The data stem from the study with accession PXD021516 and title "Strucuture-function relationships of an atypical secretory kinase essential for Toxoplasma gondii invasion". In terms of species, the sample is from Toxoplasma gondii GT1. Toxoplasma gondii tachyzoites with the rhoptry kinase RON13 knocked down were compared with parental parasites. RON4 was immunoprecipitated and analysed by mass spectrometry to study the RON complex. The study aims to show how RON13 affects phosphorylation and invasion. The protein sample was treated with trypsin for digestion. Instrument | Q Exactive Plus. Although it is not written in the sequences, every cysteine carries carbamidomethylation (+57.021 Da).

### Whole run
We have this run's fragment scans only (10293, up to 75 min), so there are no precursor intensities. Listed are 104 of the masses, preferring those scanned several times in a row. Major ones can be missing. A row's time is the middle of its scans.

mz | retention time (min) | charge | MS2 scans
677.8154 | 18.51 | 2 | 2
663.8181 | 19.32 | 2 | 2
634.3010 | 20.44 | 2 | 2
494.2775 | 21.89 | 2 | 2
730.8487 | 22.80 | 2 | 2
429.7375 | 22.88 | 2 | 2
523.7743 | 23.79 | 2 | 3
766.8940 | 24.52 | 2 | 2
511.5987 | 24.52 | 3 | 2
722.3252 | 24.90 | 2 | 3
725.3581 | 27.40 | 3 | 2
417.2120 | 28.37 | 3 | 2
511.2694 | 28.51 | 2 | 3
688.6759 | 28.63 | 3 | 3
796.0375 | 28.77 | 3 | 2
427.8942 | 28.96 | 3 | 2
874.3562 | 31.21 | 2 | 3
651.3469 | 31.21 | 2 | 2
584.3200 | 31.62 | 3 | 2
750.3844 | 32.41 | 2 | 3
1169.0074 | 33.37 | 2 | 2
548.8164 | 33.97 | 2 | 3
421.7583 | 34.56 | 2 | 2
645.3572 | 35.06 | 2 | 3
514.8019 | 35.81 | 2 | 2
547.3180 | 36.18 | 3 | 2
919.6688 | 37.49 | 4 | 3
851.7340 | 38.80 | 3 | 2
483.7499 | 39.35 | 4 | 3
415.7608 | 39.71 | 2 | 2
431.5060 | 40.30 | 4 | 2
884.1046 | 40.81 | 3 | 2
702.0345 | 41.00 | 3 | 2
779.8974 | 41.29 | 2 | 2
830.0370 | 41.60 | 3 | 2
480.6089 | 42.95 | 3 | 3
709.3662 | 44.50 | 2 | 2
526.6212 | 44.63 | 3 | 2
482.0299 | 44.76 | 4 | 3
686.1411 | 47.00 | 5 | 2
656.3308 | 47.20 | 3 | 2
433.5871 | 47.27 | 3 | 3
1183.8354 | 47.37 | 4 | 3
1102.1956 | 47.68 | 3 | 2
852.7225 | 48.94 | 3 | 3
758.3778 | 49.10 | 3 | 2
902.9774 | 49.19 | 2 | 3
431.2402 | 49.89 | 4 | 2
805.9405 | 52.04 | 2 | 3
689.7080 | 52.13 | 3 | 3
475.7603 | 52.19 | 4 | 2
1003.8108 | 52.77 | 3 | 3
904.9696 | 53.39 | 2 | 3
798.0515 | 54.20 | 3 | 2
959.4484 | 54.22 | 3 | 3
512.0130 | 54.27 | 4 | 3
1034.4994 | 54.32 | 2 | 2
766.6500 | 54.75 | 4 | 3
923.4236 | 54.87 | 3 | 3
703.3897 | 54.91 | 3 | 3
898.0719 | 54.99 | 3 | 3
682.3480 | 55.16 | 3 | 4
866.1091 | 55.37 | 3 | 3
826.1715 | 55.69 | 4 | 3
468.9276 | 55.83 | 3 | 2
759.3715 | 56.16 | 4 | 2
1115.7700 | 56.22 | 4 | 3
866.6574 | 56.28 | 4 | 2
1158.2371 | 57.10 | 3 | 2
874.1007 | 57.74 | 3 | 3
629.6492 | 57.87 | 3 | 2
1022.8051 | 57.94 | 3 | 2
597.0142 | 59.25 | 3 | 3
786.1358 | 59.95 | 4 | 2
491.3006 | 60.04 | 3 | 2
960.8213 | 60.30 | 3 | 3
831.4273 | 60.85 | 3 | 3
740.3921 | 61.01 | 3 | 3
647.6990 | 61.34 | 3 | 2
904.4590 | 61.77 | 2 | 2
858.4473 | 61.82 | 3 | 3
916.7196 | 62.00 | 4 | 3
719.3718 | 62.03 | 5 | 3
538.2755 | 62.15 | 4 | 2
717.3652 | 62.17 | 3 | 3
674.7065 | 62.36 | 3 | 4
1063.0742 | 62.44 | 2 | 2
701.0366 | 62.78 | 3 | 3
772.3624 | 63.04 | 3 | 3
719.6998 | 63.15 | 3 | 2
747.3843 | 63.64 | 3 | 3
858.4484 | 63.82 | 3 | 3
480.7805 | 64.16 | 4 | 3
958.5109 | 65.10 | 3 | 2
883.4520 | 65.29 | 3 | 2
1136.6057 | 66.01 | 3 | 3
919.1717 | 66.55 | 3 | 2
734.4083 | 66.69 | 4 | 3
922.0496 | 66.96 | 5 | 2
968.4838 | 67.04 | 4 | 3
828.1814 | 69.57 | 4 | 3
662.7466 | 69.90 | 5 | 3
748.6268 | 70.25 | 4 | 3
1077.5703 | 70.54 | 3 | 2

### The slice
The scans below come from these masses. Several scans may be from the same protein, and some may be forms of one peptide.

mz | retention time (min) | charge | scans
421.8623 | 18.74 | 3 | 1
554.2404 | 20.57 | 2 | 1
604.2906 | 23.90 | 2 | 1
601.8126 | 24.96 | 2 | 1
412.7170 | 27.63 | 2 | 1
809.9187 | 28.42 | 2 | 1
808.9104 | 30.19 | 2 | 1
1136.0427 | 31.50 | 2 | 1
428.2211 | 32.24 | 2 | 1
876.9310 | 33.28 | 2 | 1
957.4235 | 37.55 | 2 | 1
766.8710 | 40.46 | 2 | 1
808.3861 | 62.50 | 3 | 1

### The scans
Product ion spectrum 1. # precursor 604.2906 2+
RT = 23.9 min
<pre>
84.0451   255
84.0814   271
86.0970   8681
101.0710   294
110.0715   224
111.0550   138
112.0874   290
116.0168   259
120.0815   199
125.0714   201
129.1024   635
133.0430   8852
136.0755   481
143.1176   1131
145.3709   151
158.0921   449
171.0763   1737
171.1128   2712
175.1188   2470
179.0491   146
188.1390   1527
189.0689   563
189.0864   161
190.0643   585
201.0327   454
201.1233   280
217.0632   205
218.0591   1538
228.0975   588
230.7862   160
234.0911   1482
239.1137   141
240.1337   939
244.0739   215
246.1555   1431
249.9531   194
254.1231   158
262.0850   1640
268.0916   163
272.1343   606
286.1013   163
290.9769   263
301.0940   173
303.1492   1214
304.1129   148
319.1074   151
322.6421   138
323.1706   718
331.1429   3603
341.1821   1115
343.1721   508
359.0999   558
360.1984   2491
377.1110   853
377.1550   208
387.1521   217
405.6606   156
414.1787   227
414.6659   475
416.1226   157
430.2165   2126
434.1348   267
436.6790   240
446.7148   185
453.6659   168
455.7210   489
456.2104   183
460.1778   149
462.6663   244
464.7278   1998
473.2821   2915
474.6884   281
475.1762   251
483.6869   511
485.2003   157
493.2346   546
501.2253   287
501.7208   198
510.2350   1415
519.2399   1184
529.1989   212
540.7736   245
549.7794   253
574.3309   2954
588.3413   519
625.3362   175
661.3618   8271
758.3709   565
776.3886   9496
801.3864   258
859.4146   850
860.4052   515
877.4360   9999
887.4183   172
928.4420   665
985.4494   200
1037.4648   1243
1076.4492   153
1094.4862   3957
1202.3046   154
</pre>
Shortlist:
1. LGCTDSTLNAR	secure, 99%
Source protein: P-type Ca(2+) transporter (TGGT1_230420, A0A125YSA2)
Peak labels: 86.0970 is imm(L/I), 112.0874 is imm(R-17), 133.0430 is imm(C(cam)), 143.1176 is a2, 158.0921 is y1-17, 171.0763 is int. ST-18, 171.1128 is b2, 175.1188 is y1, 189.0864 is int. ST, 190.0643 is int. GC-28, 218.0591 is int. GC, 234.0911 is int. CT-28, 244.0739 is int. CT-18, 246.1555 is y2, 262.0850 is int. CT, 286.1013 is int. TDS-18, 301.0940 is int. GCT-18, 303.1492 is a3, 304.1129 is int. TDS, 319.1074 is int. GCT, 331.1429 is b3, 343.1721 is y3-17, 359.0999 is int. CTD-18, 360.1984 is y3, 377.1110 is int. CTD, 414.1787 is b4-18, 430.2165 is y8-18(2+), 434.1348 is int. GCTD, 473.2821 is y4, 510.2350 is y9-18(2+), 519.2399 is y9(2+), 574.3309 is y5, 661.3618 is y6, 758.3709 is y7-18, 776.3886 is y7, 860.4052 is y8-17, 877.4360 is y8, 1037.4648 is y9, 1094.4862 is y10

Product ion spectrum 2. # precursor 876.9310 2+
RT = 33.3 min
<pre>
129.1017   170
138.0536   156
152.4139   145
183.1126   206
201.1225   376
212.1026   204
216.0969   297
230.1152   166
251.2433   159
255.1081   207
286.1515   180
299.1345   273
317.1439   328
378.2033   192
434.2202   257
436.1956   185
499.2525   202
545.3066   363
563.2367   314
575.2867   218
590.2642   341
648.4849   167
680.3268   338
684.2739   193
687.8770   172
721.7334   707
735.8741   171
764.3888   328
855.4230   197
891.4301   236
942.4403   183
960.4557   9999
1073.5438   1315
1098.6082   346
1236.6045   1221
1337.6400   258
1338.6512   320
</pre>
Shortlist:
1. VTSQTYIPGCTPSVSR	probable, 90%
Source protein: Phosphatidylserine decarboxylase 2 proenzyme (PSD1pv, F6N7K6)
Peak labels: 183.1126 is b2-18, 201.1225 is b2, 212.1026 is int. QT-18, 216.0969 is int. SQ, 230.1152 is int. QT, 299.1345 is int. TSQ-18, 317.1439 is int. TSQ, 378.2033 is int. TYI, 499.2525 is b5-18, 545.3066 is y5, 680.3268 is b6, 942.4403 is y9-18, 960.4557 is y9, 1073.5438 is y10, 1236.6045 is y11, 1337.6400 is y12, 1338.6512 is y12 13C

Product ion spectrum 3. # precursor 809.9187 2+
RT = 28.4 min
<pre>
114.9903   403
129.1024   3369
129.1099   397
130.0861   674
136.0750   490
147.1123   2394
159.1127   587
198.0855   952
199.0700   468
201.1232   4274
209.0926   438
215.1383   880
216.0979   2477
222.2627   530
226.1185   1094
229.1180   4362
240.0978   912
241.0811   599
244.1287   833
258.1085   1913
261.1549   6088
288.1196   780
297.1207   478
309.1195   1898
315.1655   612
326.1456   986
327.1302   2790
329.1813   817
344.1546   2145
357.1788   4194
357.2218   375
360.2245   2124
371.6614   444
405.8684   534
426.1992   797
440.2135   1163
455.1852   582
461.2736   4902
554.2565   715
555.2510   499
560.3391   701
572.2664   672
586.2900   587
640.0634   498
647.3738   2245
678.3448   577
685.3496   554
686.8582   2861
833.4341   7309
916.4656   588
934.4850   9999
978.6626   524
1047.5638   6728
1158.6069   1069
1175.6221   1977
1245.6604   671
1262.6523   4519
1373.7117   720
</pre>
Shortlist:
1. VEQSQLTGESVTVNK	secure, 99%
Source protein: P-type Ca(2+) transporter (TGGT1_230420, A0A125YSA2)
Peak labels: 129.1024 is y1-18, 130.0861 is y1-17, 147.1123 is y1, 198.0855 is int. QS-18, 201.1232 is a2, 215.1383 is int. LT, 216.0979 is int. QS, 229.1180 is b2, 240.0978 is int. EQ-18, 244.1287 is y2-17, 258.1085 is int. EQ, 261.1549 is y2, 288.1196 is int. TGE, 315.1655 is int. TVN, 326.1456 is int. QSQ-18, 329.1813 is a3, 344.1546 is int. QSQ, 357.1788 is b3, 360.2245 is y3, 426.1992 is b4-18, 461.2736 is y4, 554.2565 is b5-18, 560.3391 is y5, 572.2664 is b5, 647.3738 is y6, 685.3496 is b6, 686.8582 is y13-18(2+), 833.4341 is y8, 916.4656 is y9-18, 934.4850 is y9, 1047.5638 is y10, 1158.6069 is y11-17, 1175.6221 is y11, 1262.6523 is y12

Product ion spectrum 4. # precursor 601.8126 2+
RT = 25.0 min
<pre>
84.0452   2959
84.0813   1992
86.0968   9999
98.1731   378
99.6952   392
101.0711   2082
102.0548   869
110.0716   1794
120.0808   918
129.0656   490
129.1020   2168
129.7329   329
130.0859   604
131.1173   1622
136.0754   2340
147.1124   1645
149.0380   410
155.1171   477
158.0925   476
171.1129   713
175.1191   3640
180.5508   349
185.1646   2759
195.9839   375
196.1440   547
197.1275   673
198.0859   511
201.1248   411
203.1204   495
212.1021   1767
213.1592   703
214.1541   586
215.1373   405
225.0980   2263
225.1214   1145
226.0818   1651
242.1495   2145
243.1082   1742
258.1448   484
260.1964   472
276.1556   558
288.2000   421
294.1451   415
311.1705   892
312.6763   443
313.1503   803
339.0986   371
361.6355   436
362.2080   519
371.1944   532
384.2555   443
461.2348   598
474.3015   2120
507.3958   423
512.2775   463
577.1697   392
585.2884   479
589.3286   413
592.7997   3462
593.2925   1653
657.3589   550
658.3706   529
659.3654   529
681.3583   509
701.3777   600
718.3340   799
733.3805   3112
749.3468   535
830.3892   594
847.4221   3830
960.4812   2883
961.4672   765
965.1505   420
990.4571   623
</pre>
Shortlist:
1. QNINGSDSVIR	secure, 99%
Source protein: Phosphatidylserine decarboxylase 2 proenzyme (PSD1pv, F6N7K6)
Peak labels: 84.0452 is imm(Q-17), 86.0968 is imm(L/I), 101.0711 is a1, 158.0925 is y1-17, 175.1191 is y1, 185.1646 is int. VI-28, 213.1592 is int. VI, 225.0980 is b2-18, 226.0818 is b2-17, 243.1082 is b2, 288.2000 is y2, 474.3015 is y4, 589.3286 is y5, 592.7997 is precursor-18(2+), 593.2925 is precursor-17(2+), 733.3805 is y7, 830.3892 is y8-17, 847.4221 is y8

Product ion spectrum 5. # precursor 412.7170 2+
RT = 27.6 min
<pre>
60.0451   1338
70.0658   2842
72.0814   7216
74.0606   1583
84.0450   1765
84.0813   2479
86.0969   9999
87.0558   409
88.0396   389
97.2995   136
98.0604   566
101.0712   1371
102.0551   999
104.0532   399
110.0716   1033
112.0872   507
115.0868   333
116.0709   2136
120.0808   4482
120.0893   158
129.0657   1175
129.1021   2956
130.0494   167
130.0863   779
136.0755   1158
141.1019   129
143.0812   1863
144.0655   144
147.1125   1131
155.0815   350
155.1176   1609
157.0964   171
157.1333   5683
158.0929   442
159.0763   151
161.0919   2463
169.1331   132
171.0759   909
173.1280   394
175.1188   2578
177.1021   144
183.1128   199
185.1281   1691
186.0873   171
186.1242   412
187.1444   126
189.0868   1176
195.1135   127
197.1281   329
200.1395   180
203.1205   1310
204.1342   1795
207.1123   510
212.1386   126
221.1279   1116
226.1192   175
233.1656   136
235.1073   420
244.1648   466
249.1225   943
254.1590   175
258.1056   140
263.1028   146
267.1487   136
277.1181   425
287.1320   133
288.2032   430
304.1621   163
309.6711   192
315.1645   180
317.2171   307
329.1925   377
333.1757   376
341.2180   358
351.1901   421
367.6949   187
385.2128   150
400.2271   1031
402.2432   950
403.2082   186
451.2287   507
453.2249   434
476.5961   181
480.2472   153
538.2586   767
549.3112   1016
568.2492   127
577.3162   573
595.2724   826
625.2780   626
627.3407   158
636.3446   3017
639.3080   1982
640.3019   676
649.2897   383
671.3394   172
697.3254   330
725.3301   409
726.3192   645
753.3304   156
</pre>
Shortlist:
1. STSFNLR	probable, 95%
Source protein: Phosphatidylserine decarboxylase 2 proenzyme (PSD1pv, F6N7K6)
Peak labels: 60.0451 is a1, 74.0606 is imm(T), 86.0969 is imm(L/I), 87.0558 is imm(N), 112.0872 is imm(R-17), 120.0808 is imm(F), 158.0929 is y1-17, 161.0919 is a2, 171.0759 is b2-18, 175.1188 is y1, 189.0868 is b2, 258.1056 is b3-18, 288.2032 is y2, 309.6711 is y5-18(2+), 385.2128 is y3-17, 402.2432 is y3, 549.3112 is y4, 636.3446 is y5

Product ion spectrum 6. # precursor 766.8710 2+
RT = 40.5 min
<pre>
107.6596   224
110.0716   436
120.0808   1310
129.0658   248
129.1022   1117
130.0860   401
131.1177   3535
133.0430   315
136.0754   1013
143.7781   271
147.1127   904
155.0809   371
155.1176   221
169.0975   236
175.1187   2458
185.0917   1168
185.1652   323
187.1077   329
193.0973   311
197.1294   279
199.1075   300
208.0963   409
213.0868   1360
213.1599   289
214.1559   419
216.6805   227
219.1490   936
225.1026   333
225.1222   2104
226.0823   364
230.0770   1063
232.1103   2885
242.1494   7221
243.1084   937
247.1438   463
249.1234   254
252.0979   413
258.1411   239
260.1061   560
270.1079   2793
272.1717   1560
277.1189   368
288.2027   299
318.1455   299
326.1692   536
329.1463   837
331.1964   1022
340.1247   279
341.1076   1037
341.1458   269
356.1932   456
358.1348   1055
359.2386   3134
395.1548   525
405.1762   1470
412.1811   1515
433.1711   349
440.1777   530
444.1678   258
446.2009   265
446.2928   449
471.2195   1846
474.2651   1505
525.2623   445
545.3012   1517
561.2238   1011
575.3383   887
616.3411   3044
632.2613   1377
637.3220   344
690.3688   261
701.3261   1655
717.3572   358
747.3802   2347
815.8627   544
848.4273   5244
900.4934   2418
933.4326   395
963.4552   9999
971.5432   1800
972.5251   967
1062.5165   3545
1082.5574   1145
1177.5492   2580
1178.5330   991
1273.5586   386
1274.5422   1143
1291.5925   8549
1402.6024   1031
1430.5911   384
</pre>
Shortlist:
1. IQNDVDTMAADALR	secure, 99%
Source protein: P-type Ca(2+) transporter (TGGT1_230420, A0A125YSA2)
Peak labels: 175.1187 is y1, 214.1559 is a2, 225.1222 is b2-17, 230.0770 is int. ND, 242.1494 is b2, 243.1084 is int. QN, 288.2027 is y2, 329.1463 is int. NDV, 356.1932 is b3, 358.1348 is int. QND, 359.2386 is y3, 471.2195 is b4, 474.2651 is y4, 545.3012 is y5, 616.3411 is y6, 701.3261 is y13-18(2+), 747.3802 is y7, 848.4273 is y8, 963.4552 is y9, 1062.5165 is y10, 1177.5492 is y11, 1291.5925 is y12

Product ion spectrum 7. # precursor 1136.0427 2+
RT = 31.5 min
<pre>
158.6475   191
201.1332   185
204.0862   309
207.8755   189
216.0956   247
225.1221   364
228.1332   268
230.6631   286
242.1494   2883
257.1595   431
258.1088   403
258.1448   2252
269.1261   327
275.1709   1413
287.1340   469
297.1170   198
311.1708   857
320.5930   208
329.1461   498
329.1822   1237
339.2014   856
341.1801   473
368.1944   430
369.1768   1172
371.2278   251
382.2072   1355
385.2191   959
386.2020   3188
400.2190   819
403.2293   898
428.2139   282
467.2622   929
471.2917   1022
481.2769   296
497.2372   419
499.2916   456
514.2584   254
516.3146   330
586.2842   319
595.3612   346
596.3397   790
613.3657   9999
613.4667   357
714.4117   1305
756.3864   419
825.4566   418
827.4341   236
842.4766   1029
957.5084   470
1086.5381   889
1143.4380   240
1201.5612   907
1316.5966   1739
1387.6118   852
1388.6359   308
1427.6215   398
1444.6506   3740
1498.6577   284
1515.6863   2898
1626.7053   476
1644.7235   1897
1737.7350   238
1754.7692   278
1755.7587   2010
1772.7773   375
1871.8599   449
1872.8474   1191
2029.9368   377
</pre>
Shortlist:
1. IQSAVQEAGADDEDQTPLQQK	secure, 99%
Source protein: P-type Ca(2+) transporter (TGGT1_230420, A0A125YSA2)
Peak labels: 216.0956 is int. QS, 225.1221 is b2-17, 228.1332 is int. VQ, 242.1494 is b2, 257.1595 is y2-18, 258.1088 is int. QE, 258.1448 is y2-17, 269.1261 is int. QSA-18, 275.1709 is y2, 287.1340 is int. QSA, 311.1708 is b3-18, 329.1461 is int. QEA, 329.1822 is b3, 339.2014 is int. PLQ, 382.2072 is b4-18, 385.2191 is y3-18, 386.2020 is y3-17, 400.2190 is b4, 403.2293 is y3, 428.2139 is int. AVQE, 467.2622 is int. PLQQ, 471.2917 is a5, 481.2769 is b5-18, 499.2916 is b5, 516.3146 is y4, 596.3397 is y5-17, 613.3657 is y5, 714.4117 is y6, 756.3864 is b7, 825.4566 is y7-17, 827.4341 is b8, 842.4766 is y7, 957.5084 is y8, 1086.5381 is y9, 1201.5612 is y10, 1316.5966 is y11, 1387.6118 is y12, 1427.6215 is y13-17, 1444.6506 is y13, 1498.6577 is y14-17, 1515.6863 is y14, 1626.7053 is y15-18, 1644.7235 is y15, 1737.7350 is b17-18, 1754.7692 is y16-18, 1755.7587 is b17, 1772.7773 is y16, 1871.8599 is y17, 2029.9368 is y19

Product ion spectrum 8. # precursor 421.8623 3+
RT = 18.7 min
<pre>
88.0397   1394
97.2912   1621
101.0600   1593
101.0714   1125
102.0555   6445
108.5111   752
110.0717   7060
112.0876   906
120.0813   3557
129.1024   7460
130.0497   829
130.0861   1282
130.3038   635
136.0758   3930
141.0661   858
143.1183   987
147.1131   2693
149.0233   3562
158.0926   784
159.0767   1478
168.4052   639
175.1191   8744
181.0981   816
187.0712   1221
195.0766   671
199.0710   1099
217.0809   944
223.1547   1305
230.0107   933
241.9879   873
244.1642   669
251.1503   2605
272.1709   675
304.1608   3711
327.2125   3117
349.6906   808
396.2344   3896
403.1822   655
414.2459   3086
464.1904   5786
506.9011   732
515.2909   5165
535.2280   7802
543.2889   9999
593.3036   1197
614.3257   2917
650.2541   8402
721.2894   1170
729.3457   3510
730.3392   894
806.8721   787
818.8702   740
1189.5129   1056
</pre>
Shortlist:
1. RGLSEADACER	secure, 99%
Source protein: P-type Ca(2+) transporter (TGGT1_230420, A0A125YSA2)
Peak labels: 88.0397 is imm(D), 102.0555 is imm(E), 112.0876 is imm(R-17), 158.0926 is y1-17, 159.0767 is int. AD-28, 175.1191 is y1, 187.0712 is int. AD, 199.0710 is int. SE-18, 217.0809 is int. SE, 304.1608 is y2, 327.2125 is b3, 396.2344 is b4-18, 414.2459 is b4, 464.1904 is y3, 515.2909 is a5, 535.2280 is y4, 543.2889 is b5, 614.3257 is b6, 650.2541 is y5, 721.2894 is y6, 729.3457 is b7

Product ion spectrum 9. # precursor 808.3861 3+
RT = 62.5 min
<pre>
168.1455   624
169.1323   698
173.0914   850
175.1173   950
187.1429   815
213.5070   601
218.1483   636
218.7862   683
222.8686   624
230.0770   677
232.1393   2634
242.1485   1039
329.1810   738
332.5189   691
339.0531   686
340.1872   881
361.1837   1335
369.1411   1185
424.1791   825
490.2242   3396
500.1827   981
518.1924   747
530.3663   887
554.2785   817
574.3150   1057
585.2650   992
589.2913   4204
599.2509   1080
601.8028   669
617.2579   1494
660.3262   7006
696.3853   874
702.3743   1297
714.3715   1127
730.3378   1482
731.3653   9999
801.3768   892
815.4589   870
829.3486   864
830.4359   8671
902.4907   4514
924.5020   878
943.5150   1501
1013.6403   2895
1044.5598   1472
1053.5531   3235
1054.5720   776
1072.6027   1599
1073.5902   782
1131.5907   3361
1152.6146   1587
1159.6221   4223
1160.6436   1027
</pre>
Shortlist:
1. EAADMVLADDNFSTIVAAVEEGR	secure, 99%
Source protein: P-type Ca(2+) transporter (TGGT1_230420, A0A125YSA2)
Peak labels: 173.0914 is a2, 175.1173 is y1, 230.0770 is int. DN, 232.1393 is y2, 242.1485 is int. VAA, 361.1837 is y3, 369.1411 is b4-18, 490.2242 is y4, 500.1827 is b5-18, 518.1924 is b5, 589.2913 is y5, 599.2509 is b6-18, 617.2579 is b6, 660.3262 is y6, 730.3378 is b7, 731.3653 is y7, 801.3768 is b8, 830.4359 is y8, 943.5150 is y9, 1044.5598 is y10, 1131.5907 is y11
Another precursor seems to contribute: SKGNVIDPLEVISGISLQDLQAK [z=3] - 218.1483 is y2, 574.3150 is y5, 702.3743 is y6, 714.3715 is b7, 815.4589 is y7, 902.4907 is y8, 1053.5531 is b10, 1152.6146 is b11, 1159.6221 is y11

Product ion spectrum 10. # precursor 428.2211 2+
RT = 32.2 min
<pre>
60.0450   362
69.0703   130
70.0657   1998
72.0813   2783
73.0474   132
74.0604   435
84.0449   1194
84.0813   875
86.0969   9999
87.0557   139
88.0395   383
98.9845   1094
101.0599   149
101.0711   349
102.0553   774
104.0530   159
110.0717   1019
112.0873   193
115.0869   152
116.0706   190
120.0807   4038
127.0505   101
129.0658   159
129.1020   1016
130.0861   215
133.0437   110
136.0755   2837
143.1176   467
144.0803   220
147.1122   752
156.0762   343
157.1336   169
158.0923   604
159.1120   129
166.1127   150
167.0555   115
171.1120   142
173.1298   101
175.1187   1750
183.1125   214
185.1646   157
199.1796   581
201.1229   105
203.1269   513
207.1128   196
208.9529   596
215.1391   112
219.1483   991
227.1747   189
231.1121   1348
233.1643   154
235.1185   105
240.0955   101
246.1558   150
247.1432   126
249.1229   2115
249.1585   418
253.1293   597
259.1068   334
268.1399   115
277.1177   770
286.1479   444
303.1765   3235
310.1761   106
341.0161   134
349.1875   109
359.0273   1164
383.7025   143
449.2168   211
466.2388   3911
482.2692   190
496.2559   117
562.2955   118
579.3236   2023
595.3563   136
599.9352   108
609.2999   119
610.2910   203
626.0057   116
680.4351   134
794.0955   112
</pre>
Shortlist:
1. EFLYGAR	secure, 98%
Source protein: Phosphatidylserine decarboxylase 2 proenzyme (PSD1pv, F6N7K6)
Peak labels: 84.0449 is imm(E-18), 86.0969 is imm(L/I), 101.0711 is int. GA-28, 102.0553 is a1, 112.0873 is imm(R-17), 120.0807 is imm(F), 129.0658 is int. GA, 136.0755 is imm(Y), 158.0923 is y1-17, 175.1187 is y1, 246.1558 is y2, 249.1229 is a2, 259.1068 is b2-18, 277.1177 is b2, 286.1479 is y3-17, 303.1765 is y3, 449.2168 is y4-17, 466.2388 is y4, 562.2955 is y5-17, 579.3236 is y5, 610.2910 is b5

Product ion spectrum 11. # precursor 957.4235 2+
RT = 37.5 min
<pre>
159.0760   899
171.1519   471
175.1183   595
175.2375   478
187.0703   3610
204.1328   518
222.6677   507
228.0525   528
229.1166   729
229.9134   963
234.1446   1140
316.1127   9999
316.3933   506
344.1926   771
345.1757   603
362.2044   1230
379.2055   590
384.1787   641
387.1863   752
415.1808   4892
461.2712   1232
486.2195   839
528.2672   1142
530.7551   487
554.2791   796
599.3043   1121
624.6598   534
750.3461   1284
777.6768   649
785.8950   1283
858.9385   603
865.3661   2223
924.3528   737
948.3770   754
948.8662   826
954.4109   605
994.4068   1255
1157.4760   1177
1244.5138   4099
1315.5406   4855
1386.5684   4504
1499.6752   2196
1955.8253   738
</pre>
Shortlist:
1. DAEVLAASYEDCEVQSK	secure, 99%
Source protein: P-type Ca(2+) transporter (TGGT1_230420, A0A125YSA2)
Peak labels: 159.0760 is a2, 187.0703 is b2, 229.1166 is int. EV, 234.1446 is y2, 316.1127 is b3, 344.1926 is y3-18, 345.1757 is y3-17, 362.2044 is y3, 387.1863 is a4, 415.1808 is b4, 461.2712 is y4, 528.2672 is b5, 599.3043 is b6, 750.3461 is y6, 865.3661 is y7, 994.4068 is y8, 1157.4760 is y9, 1244.5138 is y10, 1315.5406 is y11, 1386.5684 is y12, 1499.6752 is y13

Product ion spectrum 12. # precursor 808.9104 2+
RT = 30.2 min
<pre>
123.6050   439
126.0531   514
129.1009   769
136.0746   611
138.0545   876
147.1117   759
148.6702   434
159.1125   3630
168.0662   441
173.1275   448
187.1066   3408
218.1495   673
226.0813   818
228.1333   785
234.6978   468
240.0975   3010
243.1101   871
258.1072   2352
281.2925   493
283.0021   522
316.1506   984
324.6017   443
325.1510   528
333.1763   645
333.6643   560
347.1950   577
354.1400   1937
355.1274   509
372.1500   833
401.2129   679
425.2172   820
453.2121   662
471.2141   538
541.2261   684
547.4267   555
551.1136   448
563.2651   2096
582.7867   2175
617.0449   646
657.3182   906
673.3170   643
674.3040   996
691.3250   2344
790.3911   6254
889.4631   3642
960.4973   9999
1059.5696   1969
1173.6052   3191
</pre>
Shortlist:
1. SVEQNVAVVQSEEAK	secure, 99%
Source protein: DEAD/DEAH box helicase domain-containing protein (TGGT1_203220, S7WAS8)
Peak labels: 129.1009 is y1-18, 147.1117 is y1, 159.1125 is a2, 187.1066 is b2, 218.1495 is y2, 228.1333 is int. VQ, 240.0975 is int. EQ-18, 243.1101 is int. QN, 258.1072 is int. EQ, 316.1506 is b3, 347.1950 is y3, 354.1400 is int. EQN-18, 372.1500 is int. EQN, 541.2261 is b5-17, 563.2651 is y5, 657.3182 is b6, 673.3170 is y6-18, 674.3040 is y6-17, 691.3250 is y6, 790.3911 is y7, 889.4631 is y8, 960.4973 is y9, 1059.5696 is y10, 1173.6052 is y11

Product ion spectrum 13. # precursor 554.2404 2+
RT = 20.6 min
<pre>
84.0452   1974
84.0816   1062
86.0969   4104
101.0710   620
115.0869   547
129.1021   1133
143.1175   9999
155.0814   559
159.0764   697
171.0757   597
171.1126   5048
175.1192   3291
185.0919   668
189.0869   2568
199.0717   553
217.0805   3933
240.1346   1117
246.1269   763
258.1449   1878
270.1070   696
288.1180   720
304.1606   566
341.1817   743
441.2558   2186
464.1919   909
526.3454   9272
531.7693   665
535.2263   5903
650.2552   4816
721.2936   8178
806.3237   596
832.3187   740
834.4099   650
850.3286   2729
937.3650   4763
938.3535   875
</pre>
Relative to scan 8, the neutral mass is about 156.10 Da lighter. Shared peaks include that scan's y1, y2, y3, y4, y5 and y6. Shifted by that mass: that scan's b3 to 171.1126 (b2 here), b4 to 258.1449 (b3 here).
Shortlist:
1. GLSEADACER	secure, 99%
Source protein: P-type Ca(2+) transporter (TGGT1_230420, A0A125YSA2)
Peak labels: 84.0452 is imm(E-18), 86.0969 is imm(L/I), 143.1175 is a2, 171.1126 is b2, 175.1192 is y1, 189.0869 is int. SE-28, 199.0717 is int. SE-18, 217.0805 is int. SE, 240.1346 is b3-18, 258.1449 is b3, 270.1070 is int. SEA-18, 288.1180 is int. SEA, 304.1606 is y2, 464.1919 is y3, 535.2263 is y4, 650.2552 is y5, 721.2936 is y6, 832.3187 is y7-18, 850.3286 is y7, 937.3650 is y8

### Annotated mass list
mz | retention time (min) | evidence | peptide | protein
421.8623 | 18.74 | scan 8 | RGLSEADACER | P-type Ca(2+) transporter (A0A125YSA2)
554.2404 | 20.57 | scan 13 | GLSEADACER | P-type Ca(2+) transporter (A0A125YSA2)
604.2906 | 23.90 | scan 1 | LGCTDSTLNAR | P-type Ca(2+) transporter (A0A125YSA2)
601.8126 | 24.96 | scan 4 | QNINGSDSVIR | PSD1pv
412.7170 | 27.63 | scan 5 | STSFNLR | PSD1pv
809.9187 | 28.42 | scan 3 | VEQSQLTGESVTVNK | P-type Ca(2+) transporter (A0A125YSA2)
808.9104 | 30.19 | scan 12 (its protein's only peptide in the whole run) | SVEQNVAVVQSEEAK | DEAD/DEAH box helicase domain-containing protein (S7WAS8) (rests on one peptide)
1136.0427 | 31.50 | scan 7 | IQSAVQEAGADDEDQTPLQQK | P-type Ca(2+) transporter (A0A125YSA2)
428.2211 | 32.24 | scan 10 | EFLYGAR | PSD1pv
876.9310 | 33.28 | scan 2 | VTSQTYIPGCTPSVSR | PSD1pv
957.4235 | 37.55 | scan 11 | DAEVLAASYEDCEVQSK | P-type Ca(2+) transporter (A0A125YSA2)
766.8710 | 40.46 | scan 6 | IQNDVDTMAADALR | P-type Ca(2+) transporter (A0A125YSA2)
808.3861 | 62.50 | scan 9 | EAADMVLADDNFSTIVAAVEEGR | P-type Ca(2+) transporter (A0A125YSA2)

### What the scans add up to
- Scans 1, 3, 6, 7, 8, 9, 11 and 13: 8 peptides of P-type Ca(2+) transporter (TGGT1_230420, A0A125YSA2). These scans cover residues 63-73, 215-246, 277-297, 502-512, 598-611 and 795-817 of its 1093 residues.
- Scans 2, 4, 5 and 10: 4 peptides of Phosphatidylserine decarboxylase 2 proenzyme (PSD1pv, F6N7K6). These scans cover residues 527-540, 577-592 and 817-827 of its 968 residues.